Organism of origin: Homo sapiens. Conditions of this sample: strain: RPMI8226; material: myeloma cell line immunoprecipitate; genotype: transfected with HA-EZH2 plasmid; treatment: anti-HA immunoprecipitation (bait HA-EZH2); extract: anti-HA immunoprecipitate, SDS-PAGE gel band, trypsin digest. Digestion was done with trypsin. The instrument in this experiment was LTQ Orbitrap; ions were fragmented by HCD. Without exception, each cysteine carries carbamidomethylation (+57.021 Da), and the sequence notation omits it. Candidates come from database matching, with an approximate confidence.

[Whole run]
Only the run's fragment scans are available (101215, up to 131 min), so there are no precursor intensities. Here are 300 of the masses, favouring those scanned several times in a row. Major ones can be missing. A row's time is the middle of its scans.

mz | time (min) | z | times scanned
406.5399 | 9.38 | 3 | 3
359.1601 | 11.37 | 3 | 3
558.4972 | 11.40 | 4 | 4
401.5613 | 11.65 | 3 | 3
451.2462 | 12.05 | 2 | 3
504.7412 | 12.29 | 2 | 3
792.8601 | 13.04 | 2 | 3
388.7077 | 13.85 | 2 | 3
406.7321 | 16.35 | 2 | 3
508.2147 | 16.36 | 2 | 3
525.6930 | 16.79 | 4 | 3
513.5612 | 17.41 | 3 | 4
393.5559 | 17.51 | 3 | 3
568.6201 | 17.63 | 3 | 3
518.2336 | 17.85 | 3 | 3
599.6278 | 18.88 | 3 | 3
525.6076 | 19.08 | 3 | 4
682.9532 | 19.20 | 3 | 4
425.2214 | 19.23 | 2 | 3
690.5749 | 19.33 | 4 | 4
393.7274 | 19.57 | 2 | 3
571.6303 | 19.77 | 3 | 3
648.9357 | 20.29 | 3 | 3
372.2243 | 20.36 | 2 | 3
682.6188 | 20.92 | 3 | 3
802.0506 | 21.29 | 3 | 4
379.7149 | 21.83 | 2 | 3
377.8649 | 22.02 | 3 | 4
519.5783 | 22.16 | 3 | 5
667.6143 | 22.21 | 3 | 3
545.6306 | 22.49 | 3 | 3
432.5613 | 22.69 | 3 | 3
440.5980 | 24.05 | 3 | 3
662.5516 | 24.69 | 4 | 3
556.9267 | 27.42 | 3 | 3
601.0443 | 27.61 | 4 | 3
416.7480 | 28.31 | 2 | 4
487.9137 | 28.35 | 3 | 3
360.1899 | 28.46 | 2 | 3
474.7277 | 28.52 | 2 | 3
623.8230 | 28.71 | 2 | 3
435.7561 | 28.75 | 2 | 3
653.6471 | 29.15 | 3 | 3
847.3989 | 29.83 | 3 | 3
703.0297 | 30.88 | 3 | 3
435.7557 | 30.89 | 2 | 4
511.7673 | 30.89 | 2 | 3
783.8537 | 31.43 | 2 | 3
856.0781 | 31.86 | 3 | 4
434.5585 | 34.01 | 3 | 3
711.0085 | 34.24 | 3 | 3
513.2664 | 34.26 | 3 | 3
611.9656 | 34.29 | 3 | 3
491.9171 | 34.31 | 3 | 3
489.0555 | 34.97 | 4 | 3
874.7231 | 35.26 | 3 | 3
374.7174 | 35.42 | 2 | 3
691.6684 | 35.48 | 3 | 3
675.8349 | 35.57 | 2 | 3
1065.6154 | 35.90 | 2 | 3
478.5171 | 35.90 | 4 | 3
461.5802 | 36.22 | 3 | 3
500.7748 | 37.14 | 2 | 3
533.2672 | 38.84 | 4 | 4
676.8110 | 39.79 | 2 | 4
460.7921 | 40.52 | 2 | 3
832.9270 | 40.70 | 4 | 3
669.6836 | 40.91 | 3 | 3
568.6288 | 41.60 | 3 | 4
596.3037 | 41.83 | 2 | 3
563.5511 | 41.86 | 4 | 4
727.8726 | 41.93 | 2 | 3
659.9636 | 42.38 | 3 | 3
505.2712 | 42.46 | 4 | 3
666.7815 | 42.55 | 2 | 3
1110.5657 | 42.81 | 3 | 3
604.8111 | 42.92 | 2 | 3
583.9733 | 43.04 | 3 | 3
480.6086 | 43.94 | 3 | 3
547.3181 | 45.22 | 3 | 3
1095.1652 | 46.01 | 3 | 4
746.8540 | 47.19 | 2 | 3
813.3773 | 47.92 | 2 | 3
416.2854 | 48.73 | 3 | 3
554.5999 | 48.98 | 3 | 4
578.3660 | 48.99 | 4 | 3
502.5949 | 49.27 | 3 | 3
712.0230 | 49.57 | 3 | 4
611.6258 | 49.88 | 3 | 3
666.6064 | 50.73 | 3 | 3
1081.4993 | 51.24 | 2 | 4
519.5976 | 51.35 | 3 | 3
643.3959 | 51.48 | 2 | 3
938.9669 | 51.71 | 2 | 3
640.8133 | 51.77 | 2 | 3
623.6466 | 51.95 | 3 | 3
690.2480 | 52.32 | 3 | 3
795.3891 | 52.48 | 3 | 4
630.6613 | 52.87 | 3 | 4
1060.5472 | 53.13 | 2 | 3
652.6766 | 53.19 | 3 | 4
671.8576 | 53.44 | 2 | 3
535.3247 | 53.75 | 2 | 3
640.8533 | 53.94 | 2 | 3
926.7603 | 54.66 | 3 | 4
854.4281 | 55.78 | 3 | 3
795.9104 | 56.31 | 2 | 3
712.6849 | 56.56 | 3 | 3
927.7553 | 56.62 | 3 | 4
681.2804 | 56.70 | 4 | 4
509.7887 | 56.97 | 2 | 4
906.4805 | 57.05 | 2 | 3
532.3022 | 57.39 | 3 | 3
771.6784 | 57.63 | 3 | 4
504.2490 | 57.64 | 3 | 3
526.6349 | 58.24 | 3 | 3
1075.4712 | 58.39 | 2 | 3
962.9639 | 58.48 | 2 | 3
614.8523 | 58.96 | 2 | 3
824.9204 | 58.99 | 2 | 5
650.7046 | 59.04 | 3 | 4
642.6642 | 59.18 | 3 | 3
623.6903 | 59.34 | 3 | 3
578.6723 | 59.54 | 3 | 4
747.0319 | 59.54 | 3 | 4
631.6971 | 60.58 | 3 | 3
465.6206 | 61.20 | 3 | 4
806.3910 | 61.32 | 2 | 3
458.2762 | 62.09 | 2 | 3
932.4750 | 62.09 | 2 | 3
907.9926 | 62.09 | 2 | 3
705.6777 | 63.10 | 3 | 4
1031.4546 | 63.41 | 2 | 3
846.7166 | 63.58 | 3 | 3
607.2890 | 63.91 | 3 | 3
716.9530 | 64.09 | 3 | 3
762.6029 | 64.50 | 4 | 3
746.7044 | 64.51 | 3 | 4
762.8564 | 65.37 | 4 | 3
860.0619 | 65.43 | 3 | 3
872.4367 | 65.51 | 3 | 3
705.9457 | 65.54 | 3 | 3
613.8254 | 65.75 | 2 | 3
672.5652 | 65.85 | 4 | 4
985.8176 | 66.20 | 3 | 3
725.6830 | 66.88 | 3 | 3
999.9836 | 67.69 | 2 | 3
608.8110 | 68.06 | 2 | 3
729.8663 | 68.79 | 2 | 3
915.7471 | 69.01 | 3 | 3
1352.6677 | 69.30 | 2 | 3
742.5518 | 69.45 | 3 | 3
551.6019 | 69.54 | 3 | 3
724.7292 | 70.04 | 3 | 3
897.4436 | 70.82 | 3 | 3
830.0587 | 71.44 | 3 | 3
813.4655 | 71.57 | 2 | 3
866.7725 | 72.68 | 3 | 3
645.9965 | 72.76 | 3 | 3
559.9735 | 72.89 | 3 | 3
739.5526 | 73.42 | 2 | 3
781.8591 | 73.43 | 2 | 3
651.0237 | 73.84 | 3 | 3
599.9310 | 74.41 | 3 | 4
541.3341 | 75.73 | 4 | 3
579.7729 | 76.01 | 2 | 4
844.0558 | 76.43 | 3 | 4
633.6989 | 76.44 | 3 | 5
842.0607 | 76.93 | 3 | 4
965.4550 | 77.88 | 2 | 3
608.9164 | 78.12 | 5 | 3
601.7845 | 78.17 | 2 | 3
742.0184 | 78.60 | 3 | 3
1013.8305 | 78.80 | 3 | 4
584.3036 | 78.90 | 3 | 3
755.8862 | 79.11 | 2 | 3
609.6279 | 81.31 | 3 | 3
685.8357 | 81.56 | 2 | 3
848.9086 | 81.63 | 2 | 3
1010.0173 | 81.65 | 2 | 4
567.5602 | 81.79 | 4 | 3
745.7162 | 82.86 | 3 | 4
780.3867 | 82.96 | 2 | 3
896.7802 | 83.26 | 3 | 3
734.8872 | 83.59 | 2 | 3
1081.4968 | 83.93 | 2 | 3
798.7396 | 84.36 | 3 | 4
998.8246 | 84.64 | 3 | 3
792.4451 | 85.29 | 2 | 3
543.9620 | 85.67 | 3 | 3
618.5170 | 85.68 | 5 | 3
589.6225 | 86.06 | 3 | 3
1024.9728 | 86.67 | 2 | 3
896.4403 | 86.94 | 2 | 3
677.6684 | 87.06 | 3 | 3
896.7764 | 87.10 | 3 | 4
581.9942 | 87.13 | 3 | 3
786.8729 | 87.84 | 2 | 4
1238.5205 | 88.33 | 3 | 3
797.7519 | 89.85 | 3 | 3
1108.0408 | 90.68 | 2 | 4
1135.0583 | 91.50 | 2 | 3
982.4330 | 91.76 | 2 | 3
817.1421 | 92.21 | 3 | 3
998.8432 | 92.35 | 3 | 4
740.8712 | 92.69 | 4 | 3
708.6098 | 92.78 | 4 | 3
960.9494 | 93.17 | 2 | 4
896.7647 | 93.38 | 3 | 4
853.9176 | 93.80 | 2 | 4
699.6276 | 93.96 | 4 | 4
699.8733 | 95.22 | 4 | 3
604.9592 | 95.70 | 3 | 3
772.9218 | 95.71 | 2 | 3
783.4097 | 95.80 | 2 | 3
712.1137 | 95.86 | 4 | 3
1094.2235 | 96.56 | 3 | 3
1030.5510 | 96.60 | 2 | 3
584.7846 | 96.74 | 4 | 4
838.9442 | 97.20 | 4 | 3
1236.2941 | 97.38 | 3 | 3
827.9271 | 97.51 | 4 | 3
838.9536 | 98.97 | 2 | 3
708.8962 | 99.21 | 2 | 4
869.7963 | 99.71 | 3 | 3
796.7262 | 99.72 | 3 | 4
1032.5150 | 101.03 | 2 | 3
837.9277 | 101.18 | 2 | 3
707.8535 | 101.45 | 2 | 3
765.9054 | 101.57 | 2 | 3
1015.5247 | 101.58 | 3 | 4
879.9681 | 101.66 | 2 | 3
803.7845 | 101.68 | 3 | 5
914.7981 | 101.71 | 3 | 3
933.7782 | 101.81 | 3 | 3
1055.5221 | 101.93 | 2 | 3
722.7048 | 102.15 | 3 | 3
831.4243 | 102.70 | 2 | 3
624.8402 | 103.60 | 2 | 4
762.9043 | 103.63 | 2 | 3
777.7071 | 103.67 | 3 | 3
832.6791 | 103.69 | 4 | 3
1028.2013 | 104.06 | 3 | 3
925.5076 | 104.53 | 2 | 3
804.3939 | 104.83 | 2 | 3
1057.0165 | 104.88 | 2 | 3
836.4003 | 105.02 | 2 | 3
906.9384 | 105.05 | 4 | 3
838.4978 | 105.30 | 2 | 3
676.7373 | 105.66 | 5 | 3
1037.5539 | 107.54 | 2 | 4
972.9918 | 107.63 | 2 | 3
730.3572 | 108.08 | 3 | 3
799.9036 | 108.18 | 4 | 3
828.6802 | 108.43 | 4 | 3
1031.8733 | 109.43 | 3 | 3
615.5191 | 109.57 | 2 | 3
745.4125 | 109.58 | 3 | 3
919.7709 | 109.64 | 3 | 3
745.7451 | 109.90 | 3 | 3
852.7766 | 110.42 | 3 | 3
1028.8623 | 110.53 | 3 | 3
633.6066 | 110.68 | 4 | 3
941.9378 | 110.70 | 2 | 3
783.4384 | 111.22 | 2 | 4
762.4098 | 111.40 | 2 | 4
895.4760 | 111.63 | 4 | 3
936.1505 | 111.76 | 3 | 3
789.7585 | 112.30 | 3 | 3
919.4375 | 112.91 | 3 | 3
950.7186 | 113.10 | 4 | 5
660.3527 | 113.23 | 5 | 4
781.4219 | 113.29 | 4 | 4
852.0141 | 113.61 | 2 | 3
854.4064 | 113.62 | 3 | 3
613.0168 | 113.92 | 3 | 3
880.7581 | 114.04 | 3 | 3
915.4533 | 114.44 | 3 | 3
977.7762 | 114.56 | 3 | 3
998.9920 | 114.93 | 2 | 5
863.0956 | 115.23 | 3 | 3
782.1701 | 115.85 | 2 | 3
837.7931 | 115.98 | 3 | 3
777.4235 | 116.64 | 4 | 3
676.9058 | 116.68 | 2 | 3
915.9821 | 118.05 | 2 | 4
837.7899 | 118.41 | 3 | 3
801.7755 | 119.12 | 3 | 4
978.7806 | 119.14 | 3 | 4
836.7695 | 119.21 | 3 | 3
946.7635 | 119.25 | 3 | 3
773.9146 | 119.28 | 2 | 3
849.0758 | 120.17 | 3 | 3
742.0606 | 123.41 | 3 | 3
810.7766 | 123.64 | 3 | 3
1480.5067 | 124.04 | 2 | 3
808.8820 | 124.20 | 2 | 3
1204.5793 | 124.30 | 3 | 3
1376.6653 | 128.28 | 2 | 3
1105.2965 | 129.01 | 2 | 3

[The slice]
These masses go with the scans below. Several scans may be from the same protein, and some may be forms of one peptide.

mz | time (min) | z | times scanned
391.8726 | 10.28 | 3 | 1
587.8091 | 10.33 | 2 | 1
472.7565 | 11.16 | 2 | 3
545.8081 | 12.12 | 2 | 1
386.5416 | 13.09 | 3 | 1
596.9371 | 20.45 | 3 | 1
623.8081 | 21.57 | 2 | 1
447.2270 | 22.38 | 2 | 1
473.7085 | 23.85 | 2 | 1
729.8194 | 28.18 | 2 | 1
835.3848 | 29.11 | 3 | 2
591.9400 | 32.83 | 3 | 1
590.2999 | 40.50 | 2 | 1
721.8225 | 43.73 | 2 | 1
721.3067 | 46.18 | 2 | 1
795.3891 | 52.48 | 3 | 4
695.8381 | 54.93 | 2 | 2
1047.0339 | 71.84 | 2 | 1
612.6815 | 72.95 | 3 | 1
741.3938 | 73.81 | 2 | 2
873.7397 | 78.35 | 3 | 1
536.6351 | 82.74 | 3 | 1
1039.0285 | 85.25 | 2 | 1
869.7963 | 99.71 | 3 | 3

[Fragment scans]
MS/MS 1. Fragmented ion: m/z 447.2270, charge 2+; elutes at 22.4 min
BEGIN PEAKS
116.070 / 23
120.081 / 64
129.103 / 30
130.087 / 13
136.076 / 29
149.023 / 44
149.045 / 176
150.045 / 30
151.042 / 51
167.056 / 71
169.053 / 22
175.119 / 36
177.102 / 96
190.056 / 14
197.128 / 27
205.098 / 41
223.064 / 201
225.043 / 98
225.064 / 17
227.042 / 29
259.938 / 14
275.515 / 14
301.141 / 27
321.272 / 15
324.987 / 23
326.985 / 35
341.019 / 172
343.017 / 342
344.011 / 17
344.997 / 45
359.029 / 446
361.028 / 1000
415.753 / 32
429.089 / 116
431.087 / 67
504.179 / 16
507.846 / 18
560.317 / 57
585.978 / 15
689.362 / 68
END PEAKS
Fragment ions:
120.081 → imm. F
175.119 → y1
177.102 → a2
205.098 → b2
560.317 → y5
689.362 → y6
ID: GFEISQGR, probability 40% / something else, probability 60%

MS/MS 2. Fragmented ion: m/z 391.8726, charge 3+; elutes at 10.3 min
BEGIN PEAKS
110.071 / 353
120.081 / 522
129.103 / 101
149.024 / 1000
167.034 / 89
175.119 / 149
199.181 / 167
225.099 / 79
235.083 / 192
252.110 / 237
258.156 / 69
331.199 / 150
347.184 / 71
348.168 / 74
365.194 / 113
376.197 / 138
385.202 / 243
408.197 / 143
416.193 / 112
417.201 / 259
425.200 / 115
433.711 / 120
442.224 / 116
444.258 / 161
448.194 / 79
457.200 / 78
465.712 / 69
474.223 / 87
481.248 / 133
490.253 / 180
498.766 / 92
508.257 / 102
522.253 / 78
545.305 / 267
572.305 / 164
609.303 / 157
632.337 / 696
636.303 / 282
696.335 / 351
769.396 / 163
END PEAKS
Fragment ions:
110.071 → imm. H
175.119 → y1
199.181 → a2
258.156 → y2-64
365.194 → LNH internal
385.202 → y7-64^2
408.197 → y7-18^2
417.201 → y7^2
442.224 → y8-64^2
444.258 → y4-64
465.712 → y8-17^2
474.223 → y8^2
508.257 → y4
522.253 → y9-17^2
545.305 → y5-64
609.303 → y5
632.337 → y6-64
696.335 → y6
769.396 → y7-64
ID: ILNHSTSVM[Oxidation]R, probability 99%

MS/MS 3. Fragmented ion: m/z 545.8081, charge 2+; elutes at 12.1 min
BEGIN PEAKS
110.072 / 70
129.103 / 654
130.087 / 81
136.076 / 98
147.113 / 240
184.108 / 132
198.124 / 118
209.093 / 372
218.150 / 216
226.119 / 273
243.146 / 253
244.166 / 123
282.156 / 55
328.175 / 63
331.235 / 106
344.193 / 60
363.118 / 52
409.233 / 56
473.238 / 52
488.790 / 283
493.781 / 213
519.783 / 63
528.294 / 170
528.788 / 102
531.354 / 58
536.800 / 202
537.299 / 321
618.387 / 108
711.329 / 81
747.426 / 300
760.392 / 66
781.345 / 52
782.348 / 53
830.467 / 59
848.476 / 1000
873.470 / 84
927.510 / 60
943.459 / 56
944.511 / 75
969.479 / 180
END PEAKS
Fragment ions:
129.103 → y1-18
130.087 → y1-17
147.113 → y1
218.150 → y2
226.119 → b2-17
243.146 → b2
331.235 → y3
344.193 → b3
473.238 → b4
488.790 → y9^2
531.354 → y5
536.800 → prec-18^2
537.299 → prec-17^2
618.387 → y6
747.426 → y7
760.392 → b7
830.467 → y8-18
848.476 → y8
873.470 → b8
944.511 → b9
ID: NKTESSLLAK, probability 99%

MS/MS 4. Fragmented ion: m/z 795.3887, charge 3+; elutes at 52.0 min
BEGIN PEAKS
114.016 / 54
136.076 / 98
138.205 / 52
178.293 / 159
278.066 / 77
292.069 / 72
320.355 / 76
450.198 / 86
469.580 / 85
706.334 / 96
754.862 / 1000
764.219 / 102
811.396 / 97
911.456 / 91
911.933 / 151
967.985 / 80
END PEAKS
Fragment ions:
136.076 → imm. Y
450.198 → b4
706.334 → y12^2
754.862 → y13^2
811.396 → y14^2
967.985 → y17^2
ID: YSQAIEALPPDKYGQNESFAR, probability 90%

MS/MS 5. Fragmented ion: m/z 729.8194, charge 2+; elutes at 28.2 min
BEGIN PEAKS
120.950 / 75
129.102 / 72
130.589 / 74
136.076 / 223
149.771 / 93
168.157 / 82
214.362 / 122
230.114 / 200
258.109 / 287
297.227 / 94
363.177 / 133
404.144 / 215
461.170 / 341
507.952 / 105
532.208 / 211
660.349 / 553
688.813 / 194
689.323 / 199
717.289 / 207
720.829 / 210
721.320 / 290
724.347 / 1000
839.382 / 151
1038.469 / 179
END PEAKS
Fragment ions:
136.076 → imm. Y
230.114 → a2
258.109 → b2
404.144 → b3-17
461.170 → b4-17
532.208 → b5-17
660.349 → y6-64
717.289 → b7-18
720.829 → prec-18^2
721.320 → prec-17^2
724.347 → y6
839.382 → y7
1038.469 → y10
ID: QEYGAADPGFTM[Oxidation]R, probability 90%

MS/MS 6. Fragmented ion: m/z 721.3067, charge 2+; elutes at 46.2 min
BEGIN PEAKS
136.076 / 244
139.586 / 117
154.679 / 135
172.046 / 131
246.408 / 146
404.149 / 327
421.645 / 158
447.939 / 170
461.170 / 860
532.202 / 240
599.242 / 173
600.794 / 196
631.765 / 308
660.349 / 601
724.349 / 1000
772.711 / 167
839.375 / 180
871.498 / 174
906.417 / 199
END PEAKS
Fragment ions:
136.076 → imm. Y
404.149 → b3
461.170 → b4
532.202 → b5
660.349 → y6-64
724.349 → y6
839.375 → y7
ID: [Gln->pyro-Glu]-QEYGAADPGFTM[Oxidation]R, probability 90%

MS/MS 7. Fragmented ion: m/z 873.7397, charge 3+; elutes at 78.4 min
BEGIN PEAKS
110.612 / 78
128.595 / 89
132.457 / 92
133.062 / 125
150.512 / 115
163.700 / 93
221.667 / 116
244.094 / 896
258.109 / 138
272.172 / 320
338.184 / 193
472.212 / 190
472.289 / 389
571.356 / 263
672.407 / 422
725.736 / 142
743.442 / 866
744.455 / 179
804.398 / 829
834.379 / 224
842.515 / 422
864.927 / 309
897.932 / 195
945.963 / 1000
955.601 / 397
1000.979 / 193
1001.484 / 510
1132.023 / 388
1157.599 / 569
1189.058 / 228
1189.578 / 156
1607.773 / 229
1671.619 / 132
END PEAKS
Fragment ions:
244.094 → b2
258.109 → EQ internal
472.212 → b4
804.398 → y13^2
834.379 → y6
945.963 → y15^2
1000.979 → y16-18^2
1001.484 → y16-17^2
1132.023 → y18^2
1157.599 → y9
1607.773 → y13
ID: DQIDEQPWPESHPIIWQSEER, probability 90%

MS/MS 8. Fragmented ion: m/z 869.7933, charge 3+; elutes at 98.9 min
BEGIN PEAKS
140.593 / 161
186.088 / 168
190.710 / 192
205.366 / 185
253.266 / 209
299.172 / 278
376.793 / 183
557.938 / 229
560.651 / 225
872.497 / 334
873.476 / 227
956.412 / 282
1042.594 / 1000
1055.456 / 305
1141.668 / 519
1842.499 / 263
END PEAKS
Fragment ions:
186.088 → GQ internal
299.172 → LGQ internal
872.497 → y8
956.412 → b8
1042.594 → y10
1055.456 → b9
1141.668 → y11
ID: GTTEEM[Oxidation]KYVLGQLVGLNSPNSILK, probability 60% / something else, probability 40%

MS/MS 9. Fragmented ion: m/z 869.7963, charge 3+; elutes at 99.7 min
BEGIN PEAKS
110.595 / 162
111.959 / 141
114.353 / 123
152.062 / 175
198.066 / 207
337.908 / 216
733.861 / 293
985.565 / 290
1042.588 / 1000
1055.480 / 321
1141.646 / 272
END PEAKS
Fragment ions:
733.861 → b13^2
985.565 → y9
1042.588 → y10
1055.480 → b9
1141.646 → y11
ID: GTTEEM[Oxidation]KYVLGQLVGLNSPNSILK, probability 60% / something else, probability 40%

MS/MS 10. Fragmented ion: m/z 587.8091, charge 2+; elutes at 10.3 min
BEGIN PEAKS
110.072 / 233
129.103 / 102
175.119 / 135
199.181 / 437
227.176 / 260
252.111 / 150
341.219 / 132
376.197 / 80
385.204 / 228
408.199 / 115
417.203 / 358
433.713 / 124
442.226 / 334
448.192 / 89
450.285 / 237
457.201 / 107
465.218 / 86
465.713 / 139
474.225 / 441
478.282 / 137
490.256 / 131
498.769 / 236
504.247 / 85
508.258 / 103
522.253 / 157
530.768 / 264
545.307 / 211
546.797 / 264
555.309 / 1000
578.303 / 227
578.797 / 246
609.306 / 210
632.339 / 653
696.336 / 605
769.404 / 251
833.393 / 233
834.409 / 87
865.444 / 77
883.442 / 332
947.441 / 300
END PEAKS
Fragment ions:
110.072 → imm. H
175.119 → y1
199.181 → a2
227.176 → b2
252.111 → NH internal
341.219 → b3
385.204 → y7-64^2
408.199 → y7-18^2
417.203 → y7^2
442.226 → y8-64^2
450.285 → a4
465.218 → y8-18^2
465.713 → y8-17^2
474.225 → y8^2
478.282 → b4
498.769 → y9-64^2
508.258 → y4
522.253 → y9-17^2
530.768 → y9^2
545.307 → y5-64
555.309 → prec-64^2
578.303 → prec-18^2
578.797 → prec-17^2
609.306 → y5
632.339 → y6-64
696.336 → y6
769.404 → y7-64
833.393 → y7
883.442 → y8-64
947.441 → y8
ID: ILNHSTSVM[Oxidation]R isolated at M+1, probability 99%

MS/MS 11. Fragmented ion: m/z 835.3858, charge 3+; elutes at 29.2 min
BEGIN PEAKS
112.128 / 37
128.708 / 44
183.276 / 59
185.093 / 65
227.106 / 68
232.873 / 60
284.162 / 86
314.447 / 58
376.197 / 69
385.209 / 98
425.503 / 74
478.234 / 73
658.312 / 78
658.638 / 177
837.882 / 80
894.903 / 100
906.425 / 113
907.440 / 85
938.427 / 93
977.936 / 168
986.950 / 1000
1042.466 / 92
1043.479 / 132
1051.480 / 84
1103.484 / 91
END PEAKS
Fragment ions:
185.093 → PS internal
227.106 → EP internal
284.162 → b3-18
376.197 → y3
385.209 → b4-18
894.903 → y16^2
906.425 → y8
938.427 → y17^2
977.936 → y18-18^2
986.950 → y18^2
1042.466 → y19-18^2
1043.479 → y9
1051.480 → y19^2
ID: LSTTEPSDDDTVSLHSQVSESNR, probability 90%

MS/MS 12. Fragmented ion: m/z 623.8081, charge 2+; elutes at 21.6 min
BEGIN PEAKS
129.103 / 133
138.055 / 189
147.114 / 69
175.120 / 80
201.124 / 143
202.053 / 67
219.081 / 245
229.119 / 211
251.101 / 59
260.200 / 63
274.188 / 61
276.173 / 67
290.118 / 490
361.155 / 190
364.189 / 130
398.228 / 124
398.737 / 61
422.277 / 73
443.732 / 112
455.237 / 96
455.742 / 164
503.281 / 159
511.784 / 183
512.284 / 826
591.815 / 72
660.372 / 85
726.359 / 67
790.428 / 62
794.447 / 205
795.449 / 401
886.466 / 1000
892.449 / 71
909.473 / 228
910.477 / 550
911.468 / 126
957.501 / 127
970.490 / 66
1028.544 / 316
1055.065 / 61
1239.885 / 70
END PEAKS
Fragment ions:
175.120 → y1
219.081 → b2
274.188 → y2
290.118 → b3
361.155 → b4
443.732 → y8^2
591.815 → prec-64^2
660.372 → y6
886.466 → y8
957.501 → y9
1028.544 → y10
ID: AM[Oxidation]AAPESGLEVR, probability 99%

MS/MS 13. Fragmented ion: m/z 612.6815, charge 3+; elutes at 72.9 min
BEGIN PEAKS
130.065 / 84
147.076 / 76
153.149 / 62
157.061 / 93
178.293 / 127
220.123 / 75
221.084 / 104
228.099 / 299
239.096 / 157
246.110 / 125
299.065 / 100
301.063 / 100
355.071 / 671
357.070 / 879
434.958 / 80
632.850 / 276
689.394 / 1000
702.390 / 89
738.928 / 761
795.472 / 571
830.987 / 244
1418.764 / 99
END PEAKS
Fragment ions:
147.076 → a2
157.061 → b2-18
228.099 → b3-18
246.110 → b3
632.850 → y10^2
689.394 → y11^2
738.928 → y12^2
795.472 → y13^2
830.987 → y14^2
ID: SSALVIQSYIRGWKAR isolated at M+1, probability 90%

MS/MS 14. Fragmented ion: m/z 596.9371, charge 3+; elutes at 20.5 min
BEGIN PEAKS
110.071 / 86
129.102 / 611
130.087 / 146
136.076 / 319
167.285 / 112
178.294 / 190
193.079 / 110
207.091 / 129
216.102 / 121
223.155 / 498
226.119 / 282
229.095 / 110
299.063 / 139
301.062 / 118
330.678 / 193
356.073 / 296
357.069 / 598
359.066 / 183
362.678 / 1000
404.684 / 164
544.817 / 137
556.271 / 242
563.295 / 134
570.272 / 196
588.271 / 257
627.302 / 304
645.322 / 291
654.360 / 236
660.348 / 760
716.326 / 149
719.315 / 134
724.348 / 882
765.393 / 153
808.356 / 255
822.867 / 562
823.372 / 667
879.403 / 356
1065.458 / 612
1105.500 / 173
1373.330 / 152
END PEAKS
Relative to scan 6, this peptide measures about 347.19 Da heavier. Recurring here: that scan's y6. Shifted by that mass: that scan's b4 to 808.356 (b7 here), b5 to 879.403 (b8 here).
Fragment ions:
136.076 → imm. Y
330.678 → y6-64^2
362.678 → y6^2
404.684 → b7^2
563.295 → y5-64
570.272 → y4
588.271 → b5
627.302 → y5
660.348 → y6-64
724.348 → y6
808.356 → b7
879.403 → b8
1065.458 → b10
ID: SSRQEYGAADPGFTM[Oxidation]R, probability 90%

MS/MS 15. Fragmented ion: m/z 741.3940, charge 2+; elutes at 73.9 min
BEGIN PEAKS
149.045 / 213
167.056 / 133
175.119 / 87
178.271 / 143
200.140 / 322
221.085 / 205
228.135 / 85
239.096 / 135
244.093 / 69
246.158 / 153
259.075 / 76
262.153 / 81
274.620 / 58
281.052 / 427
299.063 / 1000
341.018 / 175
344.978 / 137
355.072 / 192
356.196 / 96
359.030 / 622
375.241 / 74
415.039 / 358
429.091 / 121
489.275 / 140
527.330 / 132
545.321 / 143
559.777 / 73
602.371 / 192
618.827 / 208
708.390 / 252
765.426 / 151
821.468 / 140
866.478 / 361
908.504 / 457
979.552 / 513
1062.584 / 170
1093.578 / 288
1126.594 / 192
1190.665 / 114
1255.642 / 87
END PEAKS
Fragment ions:
175.119 → y1
200.140 → a2
228.135 → b2
262.153 → y2
356.196 → b3
375.241 → y3
489.275 → y4
602.371 → y5
618.827 → y10-18^2
765.426 → y6
866.478 → y7
979.552 → y8
1126.594 → y9
ID: NLQM[Oxidation]LTYLNISR, probability 50% / NLQM[Oxidation]LTYLNLSR, probability 50%
Probable second peptide in the scan: GSDQNASLYWLAR/2 at m/z 740.86, with y2 246.158, y4 545.321, y5 708.390, y6 821.468, y7 908.504, y9 1093.578

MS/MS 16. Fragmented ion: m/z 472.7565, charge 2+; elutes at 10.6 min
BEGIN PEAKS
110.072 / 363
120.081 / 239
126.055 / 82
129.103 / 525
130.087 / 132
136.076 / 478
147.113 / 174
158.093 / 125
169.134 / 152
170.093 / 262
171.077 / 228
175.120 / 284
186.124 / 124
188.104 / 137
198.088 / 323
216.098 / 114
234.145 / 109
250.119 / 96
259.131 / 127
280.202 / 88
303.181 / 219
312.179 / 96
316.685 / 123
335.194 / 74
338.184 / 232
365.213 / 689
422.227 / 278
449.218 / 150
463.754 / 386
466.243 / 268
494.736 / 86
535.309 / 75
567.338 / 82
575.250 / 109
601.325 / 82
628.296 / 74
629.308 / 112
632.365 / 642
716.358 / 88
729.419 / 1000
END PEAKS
Fragment ions:
129.103 → y1-18
130.087 → y1-17
147.113 → y1
188.104 → a2
198.088 → b2-18
216.098 → b2
234.145 → y2
316.685 → y6^2
335.194 → y3
365.213 → y7^2
422.227 → y4
463.754 → prec-18^2
535.309 → y5
632.365 → y6
729.419 → y7
ID: QSPPISTSK, probability 99%

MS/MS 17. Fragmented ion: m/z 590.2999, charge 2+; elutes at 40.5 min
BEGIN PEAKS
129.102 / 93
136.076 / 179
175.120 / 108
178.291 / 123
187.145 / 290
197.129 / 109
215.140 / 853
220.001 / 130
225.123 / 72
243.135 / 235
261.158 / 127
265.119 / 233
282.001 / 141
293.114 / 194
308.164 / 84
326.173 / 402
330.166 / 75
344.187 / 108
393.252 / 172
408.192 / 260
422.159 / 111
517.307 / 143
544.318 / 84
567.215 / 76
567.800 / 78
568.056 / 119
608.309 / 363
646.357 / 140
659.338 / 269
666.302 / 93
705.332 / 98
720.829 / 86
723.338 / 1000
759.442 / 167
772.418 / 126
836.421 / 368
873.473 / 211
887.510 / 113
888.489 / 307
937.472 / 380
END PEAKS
Fragment ions:
129.102 → y1-18
215.140 → a2
225.123 → b2-18
243.135 → b2
261.158 → y2
326.173 → b3-18
330.166 → TID internal
344.187 → b3
408.192 → y3
608.309 → y5
659.338 → b6
705.332 → y6-18
723.338 → y6
772.418 → b7
836.421 → y7
873.473 → y8-64
937.472 → y8
ID: ELTIDSIM[Oxidation]NK, probability 99%

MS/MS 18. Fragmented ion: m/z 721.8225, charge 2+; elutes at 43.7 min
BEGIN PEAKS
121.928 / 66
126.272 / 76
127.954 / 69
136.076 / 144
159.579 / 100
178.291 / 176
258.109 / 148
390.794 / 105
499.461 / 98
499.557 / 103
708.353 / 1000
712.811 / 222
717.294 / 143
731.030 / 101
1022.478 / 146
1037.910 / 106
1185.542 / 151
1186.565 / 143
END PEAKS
Against scan 5, this peptide measures about 15.99 Da lighter. The peaks in common include scan 5's b2. Shifted by that mass: that scan's y6 to 708.353, y10 to 1022.478.
Fragment ions:
136.076 → imm. Y
258.109 → b2
708.353 → y6
712.811 → prec-18^2
717.294 → b7-18
1022.478 → y10
1185.542 → y11
ID: QEYGAADPGFTMR, probability 90%

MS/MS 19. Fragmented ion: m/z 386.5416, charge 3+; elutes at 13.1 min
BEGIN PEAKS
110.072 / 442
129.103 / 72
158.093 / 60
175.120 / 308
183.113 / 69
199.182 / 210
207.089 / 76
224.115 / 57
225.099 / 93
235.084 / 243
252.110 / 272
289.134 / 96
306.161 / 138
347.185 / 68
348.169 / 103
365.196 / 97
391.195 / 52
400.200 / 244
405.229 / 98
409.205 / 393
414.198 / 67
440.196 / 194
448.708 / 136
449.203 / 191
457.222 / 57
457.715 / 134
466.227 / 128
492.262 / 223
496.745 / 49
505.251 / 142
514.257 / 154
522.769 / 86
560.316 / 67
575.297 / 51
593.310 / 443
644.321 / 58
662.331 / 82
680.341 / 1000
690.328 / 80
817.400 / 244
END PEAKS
Compared with scan 2, the neutral mass is about 15.99 Da lighter. Shared peaks include scan 2's y1. Shifted by that mass, divided by the ion's charge: scan 2's y4 to 492.262, y5 to 593.310, y6 to 680.341, y7^2 to 409.205, y8^2 to 466.227.
Fragment ions:
110.072 → imm. H
158.093 → y1-17
175.120 → y1
199.182 → a2
207.089 → HS-18 internal
224.115 → NH-28 internal
225.099 → HS internal
252.110 → NH internal
289.134 → y2-17
306.161 → y2
365.196 → LNH internal
400.200 → y7-18^2
405.229 → y3
409.205 → y7^2
457.222 → y8-18^2
457.715 → y8-17^2
466.227 → y8^2
492.262 → y4
514.257 → y9-17^2
522.769 → y9^2
575.297 → y5-18
593.310 → y5
662.331 → y6-18
680.341 → y6
817.400 → y7
ID: ILNHSTSVMR, probability 99%

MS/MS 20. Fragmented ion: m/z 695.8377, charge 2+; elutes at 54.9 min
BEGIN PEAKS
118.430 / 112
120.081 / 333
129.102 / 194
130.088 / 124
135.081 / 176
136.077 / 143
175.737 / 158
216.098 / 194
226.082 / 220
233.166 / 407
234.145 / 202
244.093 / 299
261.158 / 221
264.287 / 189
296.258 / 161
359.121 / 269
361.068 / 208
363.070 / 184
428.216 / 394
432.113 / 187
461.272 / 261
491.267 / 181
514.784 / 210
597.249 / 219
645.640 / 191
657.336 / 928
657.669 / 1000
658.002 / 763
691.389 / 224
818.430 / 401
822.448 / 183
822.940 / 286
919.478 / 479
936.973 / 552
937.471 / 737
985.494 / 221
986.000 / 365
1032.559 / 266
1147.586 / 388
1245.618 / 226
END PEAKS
Fragment ions:
129.102 → y1-18
130.088 → y1-17
216.098 → a2
226.082 → b2-18
244.093 → b2
261.158 → y2
359.121 → b3
461.272 → y4
818.430 → y7
919.478 → y8
1032.559 → y9
1147.586 → y10
ID: NEDLTDELSLNK, probability 99%

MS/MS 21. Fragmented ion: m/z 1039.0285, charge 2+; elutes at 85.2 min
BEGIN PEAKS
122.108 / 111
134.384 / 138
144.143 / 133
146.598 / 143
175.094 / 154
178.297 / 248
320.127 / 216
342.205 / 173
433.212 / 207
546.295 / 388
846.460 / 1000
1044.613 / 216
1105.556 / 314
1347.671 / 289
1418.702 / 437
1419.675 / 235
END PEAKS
Fragment ions:
320.127 → DFG internal
342.205 → b3
433.212 → IDFG internal
546.295 → b5
846.460 → y8
1105.556 → y10
1347.671 → y12
1418.702 → y13
ID: LIDFGIANQMQPDTTSVVK, probability 90%

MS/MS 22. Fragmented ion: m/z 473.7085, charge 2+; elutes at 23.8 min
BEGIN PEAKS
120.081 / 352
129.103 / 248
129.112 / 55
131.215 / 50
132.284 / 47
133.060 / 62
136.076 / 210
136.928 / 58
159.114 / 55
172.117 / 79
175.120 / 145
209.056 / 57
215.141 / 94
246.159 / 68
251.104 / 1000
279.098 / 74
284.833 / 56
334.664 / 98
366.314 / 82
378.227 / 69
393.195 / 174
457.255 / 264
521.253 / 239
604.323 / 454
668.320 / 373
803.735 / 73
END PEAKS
Fragment ions:
120.081 → imm. F
136.076 → imm. Y
175.120 → y1
246.159 → y2
251.104 → a2
279.098 → b2
334.664 → y5^2
393.195 → y3
457.255 → y4-64
521.253 → y4
604.323 → y5-64
668.320 → y5
ID: DYFQM[Oxidation]AR, probability 99%

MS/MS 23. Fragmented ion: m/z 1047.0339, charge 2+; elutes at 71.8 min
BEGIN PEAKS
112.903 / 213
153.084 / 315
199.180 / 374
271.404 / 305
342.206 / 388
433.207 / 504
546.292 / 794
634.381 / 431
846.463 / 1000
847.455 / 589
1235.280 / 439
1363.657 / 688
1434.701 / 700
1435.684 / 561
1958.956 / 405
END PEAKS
Compared with scan 21, this peptide measures about 16.01 Da heavier. Recurring here: scan 21's b3, b5 and y8. Shifted by that mass: scan 21's y12 to 1363.657, y13 to 1434.701.
Fragment ions:
199.180 → a2
342.206 → b3
546.292 → b5
634.381 → y6
846.463 → y8
1363.657 → y12
1434.701 → y13
ID: LIDFGIANQM[Oxidation]QPDTTSVVK, probability 90%

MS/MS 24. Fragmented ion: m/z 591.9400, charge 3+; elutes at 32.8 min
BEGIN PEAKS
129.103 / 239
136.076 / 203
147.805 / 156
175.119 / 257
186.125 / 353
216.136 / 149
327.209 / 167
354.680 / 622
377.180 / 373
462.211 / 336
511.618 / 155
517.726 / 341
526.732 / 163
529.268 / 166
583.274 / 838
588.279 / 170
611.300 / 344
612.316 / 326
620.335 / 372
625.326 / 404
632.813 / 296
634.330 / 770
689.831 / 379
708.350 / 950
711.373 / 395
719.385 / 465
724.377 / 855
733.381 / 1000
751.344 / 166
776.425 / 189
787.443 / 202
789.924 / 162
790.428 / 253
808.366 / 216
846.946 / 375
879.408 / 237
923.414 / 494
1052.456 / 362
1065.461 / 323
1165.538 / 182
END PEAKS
Fragment ions:
136.076 → imm. Y
175.119 → y1
354.680 → y6^2
588.279 → b5
611.300 → y5
708.350 → y6
751.344 → b6
808.366 → b7
879.408 → b8
1065.461 → b10
ID: SSRQEYGAADPGFTMR isolated at M+1, probability 90%

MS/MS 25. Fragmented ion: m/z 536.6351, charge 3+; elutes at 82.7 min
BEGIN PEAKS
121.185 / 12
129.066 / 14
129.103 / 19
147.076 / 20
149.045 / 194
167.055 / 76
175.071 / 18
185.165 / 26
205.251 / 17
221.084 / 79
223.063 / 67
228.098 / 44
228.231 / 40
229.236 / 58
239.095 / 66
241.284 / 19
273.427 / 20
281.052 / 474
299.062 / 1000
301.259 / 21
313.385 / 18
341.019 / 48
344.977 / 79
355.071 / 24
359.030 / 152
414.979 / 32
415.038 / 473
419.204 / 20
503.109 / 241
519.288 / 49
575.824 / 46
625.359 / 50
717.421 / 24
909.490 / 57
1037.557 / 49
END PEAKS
Fragment ions:
129.103 → y1-18
147.076 → a2
175.071 → b2
228.098 → b3-18
519.288 → y8^2
575.824 → y9^2
625.359 → y10^2
717.421 → y12^2
909.490 → y7
1037.557 → y8
ID: SSALVIQSYIRGWK, probability 90%

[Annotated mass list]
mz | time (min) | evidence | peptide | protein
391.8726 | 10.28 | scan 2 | ILNHSTSVM[Oxidation]R | LRCH2
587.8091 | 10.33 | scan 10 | ILNHSTSVM[Oxidation]R isolated at M+1 | LRCH2
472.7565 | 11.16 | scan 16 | QSPPISTSK | TTK
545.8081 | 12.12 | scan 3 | NKTESSLLAK | TTK
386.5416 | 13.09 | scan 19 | ILNHSTSVMR | LRCH2
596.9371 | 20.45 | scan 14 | SSRQEYGAADPGFTM[Oxidation]R | LRCH2
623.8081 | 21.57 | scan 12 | AM[Oxidation]AAPESGLEVR | DVL2
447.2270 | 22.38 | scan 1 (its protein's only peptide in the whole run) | GFEISQGR (only a guess) | ACAD11, if the peptide is right (rests on one peptide)
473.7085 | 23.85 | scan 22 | DYFQM[Oxidation]AR | TTK
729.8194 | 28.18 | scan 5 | QEYGAADPGFTM[Oxidation]R | LRCH2
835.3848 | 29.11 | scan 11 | LSTTEPSDDDTVSLHSQVSESNR | LRCH2
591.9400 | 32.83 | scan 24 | SSRQEYGAADPGFTMR isolated at M+1 | LRCH2
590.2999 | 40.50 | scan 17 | ELTIDSIM[Oxidation]NK | TTK
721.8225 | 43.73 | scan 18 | QEYGAADPGFTMR | LRCH2
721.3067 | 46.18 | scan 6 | [Gln->pyro-Glu]-QEYGAADPGFTM[Oxidation]R | LRCH2
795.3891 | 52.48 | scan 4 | YSQAIEALPPDKYGQNESFAR | TTK
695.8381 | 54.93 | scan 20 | NEDLTDELSLNK | TTK
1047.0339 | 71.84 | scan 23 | LIDFGIANQM[Oxidation]QPDTTSVVK | TTK
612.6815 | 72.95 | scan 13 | SSALVIQSYIRGWKAR isolated at M+1 | MYO1B
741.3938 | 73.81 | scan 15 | NLQM[Oxidation]LTYLNISR (I or L uncertain) | LRCH2 (or a close relative)
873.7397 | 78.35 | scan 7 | DQIDEQPWPESHPIIWQSEER | LRCH2
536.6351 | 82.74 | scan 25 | SSALVIQSYIRGWK | MYO1B
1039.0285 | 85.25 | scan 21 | LIDFGIANQMQPDTTSVVK | TTK
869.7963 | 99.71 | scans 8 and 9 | GTTEEM[Oxidation]KYVLGQLVGLNSPNSILK (uncertain) | TTK, if the peptide is right

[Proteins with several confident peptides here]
- Scans 2, 5, 6, 7, 10, 11, 14, 15, 18, 19 and 24: 6 peptides of Leucine-rich repeat and calponin homology domain-containing protein 2 (LRCH2, Q5VUJ6). These scans cover residues 155-166, 358-380, 489-498, 533-553 and 621-636 of its 765 residues. 1 of the peptides could also come from a close relative.
- Scans 3, 4, 16, 17, 20, 21, 22 and 23: 7 peptides of Dual specificity protein kinase TTK (TTK, P33981). These scans cover residues 10-19, 29-40, 91-111, 130-136, 358-367, 435-443 and 662-680 of its 857 residues. Scans 8 and 9 may belong here too.
- Scans 13 and 25: 2 peptides of Unconventional myosin-Ib (MYO1B, O43795). These scans cover residues 752-767 of its 1136 residues.